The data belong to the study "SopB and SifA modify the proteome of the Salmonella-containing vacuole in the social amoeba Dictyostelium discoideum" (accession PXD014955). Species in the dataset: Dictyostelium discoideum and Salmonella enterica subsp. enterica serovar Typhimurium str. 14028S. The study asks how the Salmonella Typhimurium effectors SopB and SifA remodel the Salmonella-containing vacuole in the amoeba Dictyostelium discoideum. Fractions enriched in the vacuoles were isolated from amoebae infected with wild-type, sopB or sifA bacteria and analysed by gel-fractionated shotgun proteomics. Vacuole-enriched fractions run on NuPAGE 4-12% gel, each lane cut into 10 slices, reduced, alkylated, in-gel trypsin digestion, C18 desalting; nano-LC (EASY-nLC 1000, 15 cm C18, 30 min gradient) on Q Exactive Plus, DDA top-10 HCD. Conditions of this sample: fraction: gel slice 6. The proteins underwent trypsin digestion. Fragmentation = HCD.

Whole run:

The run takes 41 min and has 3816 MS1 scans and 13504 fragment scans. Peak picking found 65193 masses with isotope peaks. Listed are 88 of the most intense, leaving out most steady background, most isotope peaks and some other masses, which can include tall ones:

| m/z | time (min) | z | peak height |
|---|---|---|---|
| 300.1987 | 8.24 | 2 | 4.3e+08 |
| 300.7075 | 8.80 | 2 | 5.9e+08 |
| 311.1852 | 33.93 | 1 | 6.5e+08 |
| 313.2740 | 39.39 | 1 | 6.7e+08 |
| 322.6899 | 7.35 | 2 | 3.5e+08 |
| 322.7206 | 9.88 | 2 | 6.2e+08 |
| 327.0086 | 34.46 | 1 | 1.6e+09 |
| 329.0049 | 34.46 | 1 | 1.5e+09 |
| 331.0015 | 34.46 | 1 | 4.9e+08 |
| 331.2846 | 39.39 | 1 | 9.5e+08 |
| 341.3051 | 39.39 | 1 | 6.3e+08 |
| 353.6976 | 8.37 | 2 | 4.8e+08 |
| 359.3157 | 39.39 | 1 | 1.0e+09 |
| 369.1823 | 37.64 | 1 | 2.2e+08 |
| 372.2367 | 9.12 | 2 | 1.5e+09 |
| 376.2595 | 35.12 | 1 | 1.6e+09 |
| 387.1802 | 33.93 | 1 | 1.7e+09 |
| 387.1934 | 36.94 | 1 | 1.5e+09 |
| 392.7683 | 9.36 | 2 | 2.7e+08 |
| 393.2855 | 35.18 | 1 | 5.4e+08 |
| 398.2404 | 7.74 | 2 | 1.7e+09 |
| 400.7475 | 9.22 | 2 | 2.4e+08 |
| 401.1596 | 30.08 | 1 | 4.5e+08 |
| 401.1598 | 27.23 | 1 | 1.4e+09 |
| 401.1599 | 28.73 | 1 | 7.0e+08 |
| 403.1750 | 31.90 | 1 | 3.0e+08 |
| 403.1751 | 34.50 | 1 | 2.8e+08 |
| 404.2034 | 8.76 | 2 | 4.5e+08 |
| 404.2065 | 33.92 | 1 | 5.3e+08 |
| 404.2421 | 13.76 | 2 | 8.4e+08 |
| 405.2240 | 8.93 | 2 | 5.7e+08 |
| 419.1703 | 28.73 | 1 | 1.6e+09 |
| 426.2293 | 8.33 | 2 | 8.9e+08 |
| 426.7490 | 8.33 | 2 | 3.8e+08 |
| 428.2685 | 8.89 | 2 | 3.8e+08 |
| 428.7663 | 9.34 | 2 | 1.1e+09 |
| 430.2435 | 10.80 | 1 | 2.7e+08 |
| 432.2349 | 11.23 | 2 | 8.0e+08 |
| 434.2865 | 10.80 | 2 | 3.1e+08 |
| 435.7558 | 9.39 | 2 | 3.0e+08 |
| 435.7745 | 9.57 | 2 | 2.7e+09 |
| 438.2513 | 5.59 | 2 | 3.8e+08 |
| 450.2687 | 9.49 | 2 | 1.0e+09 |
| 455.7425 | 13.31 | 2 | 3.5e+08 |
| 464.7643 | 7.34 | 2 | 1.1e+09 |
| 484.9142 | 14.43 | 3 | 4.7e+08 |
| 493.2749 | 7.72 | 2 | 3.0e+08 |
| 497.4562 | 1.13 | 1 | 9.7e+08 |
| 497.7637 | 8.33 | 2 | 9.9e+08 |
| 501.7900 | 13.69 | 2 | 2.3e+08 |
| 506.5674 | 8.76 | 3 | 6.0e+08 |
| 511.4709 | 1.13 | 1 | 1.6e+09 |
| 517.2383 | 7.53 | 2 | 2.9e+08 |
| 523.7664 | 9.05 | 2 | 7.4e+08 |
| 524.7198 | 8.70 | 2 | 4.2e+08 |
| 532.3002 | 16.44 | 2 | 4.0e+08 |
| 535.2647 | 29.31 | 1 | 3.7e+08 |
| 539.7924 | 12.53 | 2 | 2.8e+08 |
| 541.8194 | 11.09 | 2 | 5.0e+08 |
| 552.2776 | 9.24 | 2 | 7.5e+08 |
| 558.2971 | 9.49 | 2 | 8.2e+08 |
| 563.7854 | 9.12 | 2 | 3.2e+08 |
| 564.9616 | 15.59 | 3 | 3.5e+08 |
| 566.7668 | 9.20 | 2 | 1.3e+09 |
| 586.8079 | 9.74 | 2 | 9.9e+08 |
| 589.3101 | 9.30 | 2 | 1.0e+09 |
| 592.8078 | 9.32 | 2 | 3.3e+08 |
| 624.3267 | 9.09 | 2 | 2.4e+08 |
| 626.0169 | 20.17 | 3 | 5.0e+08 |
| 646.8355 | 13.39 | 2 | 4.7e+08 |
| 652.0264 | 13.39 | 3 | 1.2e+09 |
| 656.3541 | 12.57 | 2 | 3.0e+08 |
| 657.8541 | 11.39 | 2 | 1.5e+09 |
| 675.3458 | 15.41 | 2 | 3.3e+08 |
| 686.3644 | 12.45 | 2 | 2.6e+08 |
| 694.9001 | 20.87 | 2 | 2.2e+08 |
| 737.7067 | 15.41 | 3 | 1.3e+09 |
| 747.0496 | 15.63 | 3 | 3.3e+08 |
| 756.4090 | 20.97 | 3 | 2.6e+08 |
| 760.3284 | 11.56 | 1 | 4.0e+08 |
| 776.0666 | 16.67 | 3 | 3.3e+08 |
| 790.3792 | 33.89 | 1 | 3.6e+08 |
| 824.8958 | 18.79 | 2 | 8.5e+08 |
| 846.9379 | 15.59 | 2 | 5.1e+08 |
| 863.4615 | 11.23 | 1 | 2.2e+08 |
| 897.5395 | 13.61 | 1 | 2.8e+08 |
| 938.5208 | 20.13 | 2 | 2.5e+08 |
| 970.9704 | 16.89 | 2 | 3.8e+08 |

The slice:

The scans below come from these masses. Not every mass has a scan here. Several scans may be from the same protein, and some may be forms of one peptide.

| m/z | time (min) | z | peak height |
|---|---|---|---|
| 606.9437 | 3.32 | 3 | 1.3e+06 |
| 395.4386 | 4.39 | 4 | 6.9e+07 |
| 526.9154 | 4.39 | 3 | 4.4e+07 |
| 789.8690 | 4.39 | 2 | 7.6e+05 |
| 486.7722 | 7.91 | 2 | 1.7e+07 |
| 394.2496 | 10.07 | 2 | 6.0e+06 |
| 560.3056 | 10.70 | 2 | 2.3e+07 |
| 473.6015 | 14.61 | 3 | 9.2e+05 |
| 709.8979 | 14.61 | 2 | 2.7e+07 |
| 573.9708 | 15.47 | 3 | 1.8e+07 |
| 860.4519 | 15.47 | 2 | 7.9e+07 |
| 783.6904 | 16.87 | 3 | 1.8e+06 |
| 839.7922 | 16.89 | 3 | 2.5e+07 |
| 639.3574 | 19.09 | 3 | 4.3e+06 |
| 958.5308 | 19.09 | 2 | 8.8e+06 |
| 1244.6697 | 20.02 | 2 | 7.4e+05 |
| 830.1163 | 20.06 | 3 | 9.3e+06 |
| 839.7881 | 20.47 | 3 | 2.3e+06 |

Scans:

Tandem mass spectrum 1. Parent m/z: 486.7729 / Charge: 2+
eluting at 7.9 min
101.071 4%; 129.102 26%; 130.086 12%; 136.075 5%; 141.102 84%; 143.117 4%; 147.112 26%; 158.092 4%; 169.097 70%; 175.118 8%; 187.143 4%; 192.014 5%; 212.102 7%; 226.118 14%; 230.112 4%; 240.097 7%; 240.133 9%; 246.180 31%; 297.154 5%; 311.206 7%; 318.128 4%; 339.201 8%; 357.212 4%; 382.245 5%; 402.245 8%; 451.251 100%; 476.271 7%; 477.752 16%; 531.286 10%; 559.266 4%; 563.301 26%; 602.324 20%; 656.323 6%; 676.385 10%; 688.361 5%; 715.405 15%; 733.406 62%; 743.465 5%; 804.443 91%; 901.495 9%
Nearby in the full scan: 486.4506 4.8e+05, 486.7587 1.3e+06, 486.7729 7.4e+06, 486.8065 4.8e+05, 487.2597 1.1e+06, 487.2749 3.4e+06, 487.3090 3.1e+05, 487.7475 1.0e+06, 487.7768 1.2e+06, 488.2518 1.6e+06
Fragment annotation: y(9)++ (451.251), y(8) (804.443), a(2) (141.102), b(2) (169.097), y(7) (733.406), y(2) (246.180), y(1)-H2O (129.102), y(1) (147.112), y(5) (563.301), internal-PAG (226.118), y(1)-NH3 (130.086), y(6) (676.385), b(3) (240.133), y(9) (901.495), internal-PAGL (339.201), y(4) (476.271), b(4) (297.154), internal-STE (318.128), y(3)-H2O (357.212)
Likeliest peptide: APAGLSTEVK
Probability correct: 0.99
Other candidates: n/a

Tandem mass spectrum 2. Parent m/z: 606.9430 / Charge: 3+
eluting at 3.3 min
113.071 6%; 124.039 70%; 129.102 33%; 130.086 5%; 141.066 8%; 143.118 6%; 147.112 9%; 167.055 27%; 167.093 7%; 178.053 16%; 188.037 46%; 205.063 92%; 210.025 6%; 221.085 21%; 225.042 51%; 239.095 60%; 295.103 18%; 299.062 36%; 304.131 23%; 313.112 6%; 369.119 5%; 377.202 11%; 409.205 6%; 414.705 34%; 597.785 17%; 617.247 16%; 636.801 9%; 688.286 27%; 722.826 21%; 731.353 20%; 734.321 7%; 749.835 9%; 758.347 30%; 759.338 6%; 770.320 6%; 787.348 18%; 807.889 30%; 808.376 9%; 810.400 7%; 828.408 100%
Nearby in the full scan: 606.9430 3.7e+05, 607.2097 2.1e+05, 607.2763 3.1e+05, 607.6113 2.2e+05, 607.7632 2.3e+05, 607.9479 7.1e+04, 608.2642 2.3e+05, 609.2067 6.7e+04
Fragment annotation: y(7) (828.408), b(2) (205.063), y(7)++ (414.705), y(1)-H2O (129.102), y(15)++ (807.889), y(14)++ (758.347), b(3) (304.131), y(13)++ (722.826), y(6) (731.353), y(3) (377.202), y(11)++ (636.801), y(14)-NH3++ (749.835), y(1) (147.112), b(2)-CH4SO (141.066), y(7)-H2O (810.400), y(1)-NH3 (130.086)
Likeliest peptide: GM[Oxidation]VAGDSKNDPPQETEK
Probability correct: 0.99
Other candidates: n/a

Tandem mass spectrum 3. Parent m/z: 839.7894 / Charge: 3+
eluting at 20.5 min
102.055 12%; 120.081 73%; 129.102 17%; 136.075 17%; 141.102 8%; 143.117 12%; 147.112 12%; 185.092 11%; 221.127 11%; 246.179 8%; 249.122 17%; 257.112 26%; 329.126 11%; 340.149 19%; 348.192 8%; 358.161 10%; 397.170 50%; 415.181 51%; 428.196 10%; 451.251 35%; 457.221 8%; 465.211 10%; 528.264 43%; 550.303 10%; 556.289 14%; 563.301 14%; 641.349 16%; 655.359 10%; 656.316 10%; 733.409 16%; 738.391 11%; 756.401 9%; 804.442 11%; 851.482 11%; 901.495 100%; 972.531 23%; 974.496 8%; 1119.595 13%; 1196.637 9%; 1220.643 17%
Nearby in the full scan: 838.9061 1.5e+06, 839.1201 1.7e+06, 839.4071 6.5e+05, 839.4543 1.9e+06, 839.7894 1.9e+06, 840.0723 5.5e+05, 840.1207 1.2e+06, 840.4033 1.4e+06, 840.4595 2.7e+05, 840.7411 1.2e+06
Fragment annotation: y(9) (901.495), immonium F (120.081), y(9)++ (451.251), y(10) (972.531), internal-TF (249.122), y(12) (1220.643), a(1) (129.102), y(7) (733.409), y(5) (563.301), y(11) (1119.595), y(1) (147.112), immonium E (102.055), internal-TF-CO (221.127), y(8) (804.442), y(2) (246.179), internal-VTF (348.192)
Likeliest peptide: [Carbamidomethyl]-VETGIIKPGM[Oxidation]VVTFAPAGLSTEVK
Probability correct: 0.25
Other candidates: VE[Carbamidomethyl]TGIIKPGM[Oxidation]VVTFAPAGLSTEVK (0.05); anything else (0.70)
The doubt is over which residue is modified.

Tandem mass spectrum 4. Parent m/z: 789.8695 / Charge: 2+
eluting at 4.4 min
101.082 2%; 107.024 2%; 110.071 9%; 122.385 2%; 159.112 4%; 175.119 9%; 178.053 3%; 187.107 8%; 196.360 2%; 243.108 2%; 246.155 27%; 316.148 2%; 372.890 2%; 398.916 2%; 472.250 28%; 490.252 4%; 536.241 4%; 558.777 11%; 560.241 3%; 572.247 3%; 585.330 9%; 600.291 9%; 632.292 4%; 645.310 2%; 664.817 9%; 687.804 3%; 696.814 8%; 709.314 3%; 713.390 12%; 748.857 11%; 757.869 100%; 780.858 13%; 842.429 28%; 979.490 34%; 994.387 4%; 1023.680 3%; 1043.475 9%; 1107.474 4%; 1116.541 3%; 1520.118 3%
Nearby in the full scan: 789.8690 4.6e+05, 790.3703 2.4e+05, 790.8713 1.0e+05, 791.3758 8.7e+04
Fragment annotation: p-CH4SO++ (757.869), y(8) (979.490), y(7) (842.429), y(4) (472.250), y(2) (246.155), p-H2O++ (780.858), y(6) (713.390), y(9)++ (558.777), y(5) (585.330), y(11)-CH4SO++ (664.817), y(10)-CH4SO++ (600.291), y(1) (175.119), immonium H (110.071), y(11)++ (696.814), b(2) (187.107), y(10)++ (632.292), b(5)-CH4SO (536.241), a(2) (159.112), y(8)++ (490.252), b(9) (1107.474), b(8) (994.387), y(11)-H2O++ (687.804), y(9) (1116.541), b(3) (316.148)
Likeliest peptide: SVEM[Oxidation]HHEQLPEAR
Probability correct: 0.99
Other candidates: n/a

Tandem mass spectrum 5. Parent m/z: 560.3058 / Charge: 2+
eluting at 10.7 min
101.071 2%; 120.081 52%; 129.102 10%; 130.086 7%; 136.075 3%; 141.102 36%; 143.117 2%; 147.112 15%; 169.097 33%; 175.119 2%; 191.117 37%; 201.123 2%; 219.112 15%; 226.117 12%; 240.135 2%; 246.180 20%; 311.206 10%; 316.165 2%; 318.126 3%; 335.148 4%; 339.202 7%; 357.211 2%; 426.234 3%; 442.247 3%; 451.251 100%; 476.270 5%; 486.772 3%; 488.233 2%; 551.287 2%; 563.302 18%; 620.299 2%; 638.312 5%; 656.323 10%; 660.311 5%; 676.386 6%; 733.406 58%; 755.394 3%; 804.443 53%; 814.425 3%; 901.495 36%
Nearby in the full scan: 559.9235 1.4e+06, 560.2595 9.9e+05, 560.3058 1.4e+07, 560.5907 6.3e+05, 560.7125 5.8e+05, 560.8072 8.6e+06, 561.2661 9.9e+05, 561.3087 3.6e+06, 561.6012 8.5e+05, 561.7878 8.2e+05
Against scan 1, the neutral mass is about 147.07 Da heavier. The peaks in common include scan 1's y(2), y(4), y(5), y(6), y(7), y(8), y(9) and y(9)++. Shifted by that mass: scan 1's b(2) to 316.165 (b(3) here).
Fragment annotation: y(9)++ (451.251), y(7) (733.406), y(8) (804.443), immonium F (120.081), a(2) (191.117), internal-AP-CO (141.102), y(9) (901.495), internal-AP (169.097), y(2) (246.180), y(5) (563.302), b(2) (219.112), y(1) (147.112), internal-PAG (226.117), y(1)-H2O (129.102), internal-PAGL (339.202), y(1)-NH3 (130.086), y(6) (676.386), y(4) (476.270), y(9)-H2O++ (442.247), internal-PAGLS (426.234), y(10)++ (486.772), internal-STE (318.126), y(3)-H2O (357.211), b(3) (316.165), internal-APA (240.135), internal-LS (201.123)
Likeliest peptide: FAPAGLSTEVK
Probability correct: 0.99
Other candidates: n/a

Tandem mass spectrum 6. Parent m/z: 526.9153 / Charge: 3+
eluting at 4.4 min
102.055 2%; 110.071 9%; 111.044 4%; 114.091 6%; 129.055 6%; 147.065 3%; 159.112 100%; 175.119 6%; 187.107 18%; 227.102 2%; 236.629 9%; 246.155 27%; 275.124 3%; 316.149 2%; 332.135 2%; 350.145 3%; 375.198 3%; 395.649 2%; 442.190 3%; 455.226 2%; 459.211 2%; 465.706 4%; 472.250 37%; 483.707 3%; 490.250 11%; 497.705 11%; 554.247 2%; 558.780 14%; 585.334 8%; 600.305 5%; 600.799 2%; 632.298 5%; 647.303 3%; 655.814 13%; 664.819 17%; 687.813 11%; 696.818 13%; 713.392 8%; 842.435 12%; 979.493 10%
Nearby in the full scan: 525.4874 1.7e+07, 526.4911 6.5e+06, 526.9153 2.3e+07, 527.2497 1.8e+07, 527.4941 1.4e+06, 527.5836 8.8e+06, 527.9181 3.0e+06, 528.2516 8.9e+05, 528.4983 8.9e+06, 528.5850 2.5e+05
The same neutral mass as scan 4, in a different charge state and at about the same time. The peaks in common include scan 4's y(5), y(6), y(7), y(8), y(8)++, y(9)++, y(10)++ and y(11)++.
Fragment annotation: a(2) (159.112), y(4) (472.250), y(2) (246.155), b(2) (187.107), y(11)-CH4SO++ (664.819), y(9)++ (558.780), y(11)++ (696.818), y(7) (842.435), y(11)-H2O++ (687.813), y(8)++ (490.250), b(8)++ (497.705), y(8) (979.493), y(4)++ (236.629), immonium H (110.071), y(5) (585.334), y(6) (713.392), y(1) (175.119), y(10)++ (632.298), y(3) (375.198), internal-HH (275.124), y(4)-NH3 (455.226), b(9)++ (554.247), internal-PE (227.102), b(3) (316.149), immonium E (102.055)
Likeliest peptide: SVEM[Oxidation]HHEQLPEAR
Probability correct: 0.99
Other candidates: n/a

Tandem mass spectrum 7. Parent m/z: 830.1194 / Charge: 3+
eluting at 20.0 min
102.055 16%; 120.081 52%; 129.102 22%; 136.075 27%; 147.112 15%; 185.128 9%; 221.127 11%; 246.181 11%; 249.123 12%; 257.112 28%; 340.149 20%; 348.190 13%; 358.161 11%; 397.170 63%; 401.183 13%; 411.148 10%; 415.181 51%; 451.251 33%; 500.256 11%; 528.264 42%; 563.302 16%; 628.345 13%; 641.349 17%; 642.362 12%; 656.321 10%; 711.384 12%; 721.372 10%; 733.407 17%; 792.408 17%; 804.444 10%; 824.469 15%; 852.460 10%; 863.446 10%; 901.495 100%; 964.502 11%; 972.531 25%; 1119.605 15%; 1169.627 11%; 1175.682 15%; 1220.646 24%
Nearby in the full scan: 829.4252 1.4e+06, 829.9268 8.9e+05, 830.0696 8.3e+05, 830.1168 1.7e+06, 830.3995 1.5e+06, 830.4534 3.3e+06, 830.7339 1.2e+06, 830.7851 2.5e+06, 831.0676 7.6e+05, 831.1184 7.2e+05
Compared with scan 5, the neutral mass is about 1368.74 Da heavier. Recurring here: scan 5's y(1), y(2), y(5), y(7), y(8), y(9) and y(9)++.
Fragment annotation: y(9) (901.495), b(4)-H2O (397.170), immonium F (120.081), b(4) (415.181), b(5) (528.264), y(9)++ (451.251), b(2) (257.112), y(10) (972.531), y(12) (1220.646), y(1)-H2O (129.102), b(3)-H2O (340.149), y(7) (733.407), b(6) (641.349), y(5) (563.302), immonium E (102.055), y(11) (1119.605), y(1) (147.112), internal-VTF (348.190), internal-PGM[Oxidation]V (401.183), internal-TF (249.123), internal-PGM[Oxidation]VV (500.256), b(11) (1169.627), b(3) (358.161), y(2) (246.181), internal-TF-CO (221.127), y(8) (804.444)
Likeliest peptide: [Formyl]-VETGIIKPGM[Oxidation]VVTFAPAGLSTEVK
Probability correct: 0.90
Other candidates: n/a

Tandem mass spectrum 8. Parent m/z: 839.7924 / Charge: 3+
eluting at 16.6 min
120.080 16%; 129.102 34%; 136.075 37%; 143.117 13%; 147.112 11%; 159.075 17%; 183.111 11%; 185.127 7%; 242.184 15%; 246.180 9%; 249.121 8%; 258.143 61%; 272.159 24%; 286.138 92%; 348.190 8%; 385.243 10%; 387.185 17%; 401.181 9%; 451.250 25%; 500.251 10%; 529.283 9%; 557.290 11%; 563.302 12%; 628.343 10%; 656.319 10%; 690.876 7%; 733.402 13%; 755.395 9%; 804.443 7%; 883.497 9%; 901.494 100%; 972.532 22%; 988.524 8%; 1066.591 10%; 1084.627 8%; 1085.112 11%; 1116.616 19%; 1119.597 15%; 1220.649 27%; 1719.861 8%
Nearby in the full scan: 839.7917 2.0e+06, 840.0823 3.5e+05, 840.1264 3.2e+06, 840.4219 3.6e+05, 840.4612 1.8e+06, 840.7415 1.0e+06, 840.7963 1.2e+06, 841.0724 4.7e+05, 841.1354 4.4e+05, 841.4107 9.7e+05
Against scan 7, the neutral mass is about 29.02 Da heavier. Shared peaks include that scan's y(5), y(7), y(8), y(9), y(9)++, y(10), y(11) and y(12). Shifted by that mass: that scan's b(2) to 286.138, b(3) to 387.185, b(5) to 557.290.
Fragment annotation: y(9) (901.494), b(2) (286.138), a(2) (258.143), a(1) (129.102), y(12) (1220.649), y(9)++ (451.250), internal-TGI (272.159), y(10) (972.532), y(22)++ (1116.616), internal-TG (159.075), b(3) (387.185), immonium F (120.080), internal-IK (242.184), y(11) (1119.597), y(7) (733.402), y(5) (563.302), y(1) (147.112), b(5) (557.290), internal-TGII (385.243), internal-PGM[Oxidation]VV (500.251), internal-PGM[Oxidation]V (401.181), y(2) (246.180), internal-VTF (348.190), internal-TF (249.121), b(13)-H2O++ (690.876), y(8) (804.443)
Likeliest peptide: [Carbamidomethyl]-VETGIIKPGM[Oxidation]VVTFAPAGLSTEVK
Probability correct: 0.55
Other candidates: VE[Carbamidomethyl]TGIIKPGM[Oxidation]VVTFAPAGLSTEVK (0.15); anything else (0.30)
The doubt is over which residue is modified.

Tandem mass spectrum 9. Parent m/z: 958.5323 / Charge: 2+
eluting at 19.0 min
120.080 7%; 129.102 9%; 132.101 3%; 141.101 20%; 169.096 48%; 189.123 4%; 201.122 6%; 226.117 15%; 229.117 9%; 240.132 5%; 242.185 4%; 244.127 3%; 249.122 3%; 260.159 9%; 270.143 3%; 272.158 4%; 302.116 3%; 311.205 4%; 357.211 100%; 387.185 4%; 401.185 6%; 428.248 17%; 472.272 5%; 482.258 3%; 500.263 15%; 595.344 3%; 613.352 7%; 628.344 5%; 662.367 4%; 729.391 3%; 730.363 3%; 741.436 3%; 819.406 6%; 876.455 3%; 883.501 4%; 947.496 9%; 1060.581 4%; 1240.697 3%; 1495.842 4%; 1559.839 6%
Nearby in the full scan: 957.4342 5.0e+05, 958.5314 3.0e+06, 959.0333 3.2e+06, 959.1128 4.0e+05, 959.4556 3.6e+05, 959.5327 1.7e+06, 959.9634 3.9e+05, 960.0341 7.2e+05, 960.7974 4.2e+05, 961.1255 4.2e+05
Fragment annotation: y(4) (357.211), internal-AP (169.096), internal-AP-CO (141.101), y(5) (428.248), internal-PAG (226.117), b(5) (500.263), b(2) (229.117), y(3) (260.159), b(6) (613.352), immonium F (120.080), b(15) (1559.839), internal-PGM[Oxidation]V (401.185), a(2) (201.122), a(5) (472.272), internal-APA (240.132), internal-TGI (272.158), y(2) (189.123), b(15)-CH4SO (1495.842), b(13)-H2O++ (662.367), b(4) (387.185), internal-IK (242.185), b(5)-H2O (482.258), b(12) (1240.697), internal-PGM[Oxidation] (302.116), internal-TF (249.122), y(1) (132.101), b(6)-H2O (595.344)
Likeliest peptide: VETGIIKPGM[Oxidation]VVTFAPAGL
Probability correct: 0.98
Other candidates: n/a

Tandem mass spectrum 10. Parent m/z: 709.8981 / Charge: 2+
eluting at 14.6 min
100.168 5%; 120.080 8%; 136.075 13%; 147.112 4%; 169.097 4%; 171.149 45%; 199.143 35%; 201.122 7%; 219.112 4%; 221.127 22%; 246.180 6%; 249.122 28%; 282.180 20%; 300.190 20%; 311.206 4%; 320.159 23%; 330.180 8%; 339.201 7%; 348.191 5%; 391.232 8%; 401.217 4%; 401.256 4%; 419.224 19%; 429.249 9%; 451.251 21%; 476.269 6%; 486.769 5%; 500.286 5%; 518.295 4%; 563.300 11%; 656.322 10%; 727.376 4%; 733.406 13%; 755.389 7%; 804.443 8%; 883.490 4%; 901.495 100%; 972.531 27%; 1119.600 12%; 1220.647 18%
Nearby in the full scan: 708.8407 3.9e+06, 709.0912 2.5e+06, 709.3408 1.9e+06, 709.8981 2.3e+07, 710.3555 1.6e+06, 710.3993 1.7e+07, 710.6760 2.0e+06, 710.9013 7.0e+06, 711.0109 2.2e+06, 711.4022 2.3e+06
Compared with scan 5, the neutral mass is about 299.18 Da heavier. Shared peaks include scan 5's y(2), y(4), y(5), y(7), y(8), y(9), y(9)++ and y(10)++. Shifted by that mass: that scan's b(2) to 518.295 (b(5) here).
Fragment annotation: y(9) (901.495), a(2) (171.149), b(2) (199.143), internal-TF (249.122), y(10) (972.531), internal-TFA (320.159), internal-TF-CO (221.127), y(9)++ (451.251), b(3)-H2O (282.180), b(3) (300.190), internal-VTFA (419.224), y(12) (1220.647), y(7) (733.406), y(11) (1119.600), y(5) (563.300), b(4)-H2O (429.249), internal-VTF-H2O (330.180), y(8) (804.443), immonium F (120.080), internal-VT (201.122), internal-PAGL (339.201), y(2) (246.180), y(4) (476.269), b(5)-H2O (500.286), internal-VTF (348.191), y(10)++ (486.769), internal-AP (169.097), y(1) (147.112), internal-FA (219.112), y(9)-H2O (883.490), b(5) (518.295)
Likeliest peptide: VVTFAPAGLSTEVK
Probability correct: 0.99
Other candidates: n/a

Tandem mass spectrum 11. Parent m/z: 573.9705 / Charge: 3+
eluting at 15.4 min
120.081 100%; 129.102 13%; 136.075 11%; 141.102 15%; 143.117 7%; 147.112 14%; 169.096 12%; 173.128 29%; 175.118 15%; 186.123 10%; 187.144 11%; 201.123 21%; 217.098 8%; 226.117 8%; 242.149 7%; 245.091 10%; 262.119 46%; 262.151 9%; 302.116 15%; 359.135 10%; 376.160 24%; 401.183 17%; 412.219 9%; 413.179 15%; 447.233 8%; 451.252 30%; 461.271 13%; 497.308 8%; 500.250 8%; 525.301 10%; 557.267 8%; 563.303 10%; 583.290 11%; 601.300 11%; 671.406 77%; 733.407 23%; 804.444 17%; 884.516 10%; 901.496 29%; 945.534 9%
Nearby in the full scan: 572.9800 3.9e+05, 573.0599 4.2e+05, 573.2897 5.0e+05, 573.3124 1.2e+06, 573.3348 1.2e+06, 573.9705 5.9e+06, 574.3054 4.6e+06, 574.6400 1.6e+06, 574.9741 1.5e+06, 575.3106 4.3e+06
Compared with scan 10, the neutral mass is about 301.11 Da heavier. Shared peaks include that scan's y(1), y(5), y(7), y(8), y(9) and y(9)++. Shifted by that mass: that scan's b(2) to 500.250 (b(5) here), b(3) to 601.300 (b(6) here).
Fragment annotation: immonium F (120.081), y(9)++ (451.252), y(9) (901.496), y(7) (733.407), y(8) (804.444), b(4) (401.183), b(3) (302.116), y(1) (147.112), y(1)-H2O (129.102), b(6)-H2O (583.290), b(6) (601.300), y(5) (563.303), b(5) (500.250), internal-PAG (226.117), internal-AGL (242.149)
Likeliest peptide: PGM[Oxidation]VVTFAPAGLSTEVK
Probability correct: 0.95
Other candidates: n/a

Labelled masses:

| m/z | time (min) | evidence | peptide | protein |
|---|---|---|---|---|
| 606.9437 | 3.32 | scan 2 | GM[Oxidation]VAGDSKNDPPQETEK | eef1a1 |
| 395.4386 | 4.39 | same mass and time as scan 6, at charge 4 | SVEM[Oxidation]HHEQLPEAR | eef1a1 |
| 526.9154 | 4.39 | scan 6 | SVEM[Oxidation]HHEQLPEAR | eef1a1 |
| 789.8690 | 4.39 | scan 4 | SVEM[Oxidation]HHEQLPEAR | eef1a1 |
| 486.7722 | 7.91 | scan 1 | APAGLSTEVK | eef1a1 |
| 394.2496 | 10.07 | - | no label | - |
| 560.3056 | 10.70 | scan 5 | FAPAGLSTEVK | eef1a1 |
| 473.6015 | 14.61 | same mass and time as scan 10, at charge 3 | VVTFAPAGLSTEVK | eef1a1 |
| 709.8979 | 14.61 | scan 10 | VVTFAPAGLSTEVK | eef1a1 |
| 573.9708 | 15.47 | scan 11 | PGM[Oxidation]VVTFAPAGLSTEVK | eef1a1 |
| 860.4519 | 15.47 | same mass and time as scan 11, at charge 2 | PGM[Oxidation]VVTFAPAGLSTEVK | eef1a1 |
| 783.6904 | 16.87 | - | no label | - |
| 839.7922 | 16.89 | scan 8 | [Carbamidomethyl]-VETGIIKPGM[Oxidation]VVTFAPAGLSTEVK (uncertain) | eef1a1, if the peptide is right |
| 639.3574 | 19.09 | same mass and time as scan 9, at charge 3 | VETGIIKPGM[Oxidation]VVTFAPAGL | eef1a1 |
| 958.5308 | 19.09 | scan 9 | VETGIIKPGM[Oxidation]VVTFAPAGL | eef1a1 |
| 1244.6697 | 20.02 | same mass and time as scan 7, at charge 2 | [Formyl]-VETGIIKPGM[Oxidation]VVTFAPAGLSTEVK | eef1a1 |
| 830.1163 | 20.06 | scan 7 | [Formyl]-VETGIIKPGM[Oxidation]VVTFAPAGLSTEVK | eef1a1 |
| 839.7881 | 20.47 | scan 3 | [Carbamidomethyl]-VETGIIKPGM[Oxidation]VVTFAPAGLSTEVK (only a guess) | eef1a1, if the peptide is right |

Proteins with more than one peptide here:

- Scans 1, 2, 4, 5, 6, 7, 9, 10 and 11: 8 peptides of Elongation factor 1-alpha (eef1a1, P0CT31). These scans cover residues 255-291 and 311-327 of its 453 residues. Scans 3 and 8 may belong here too.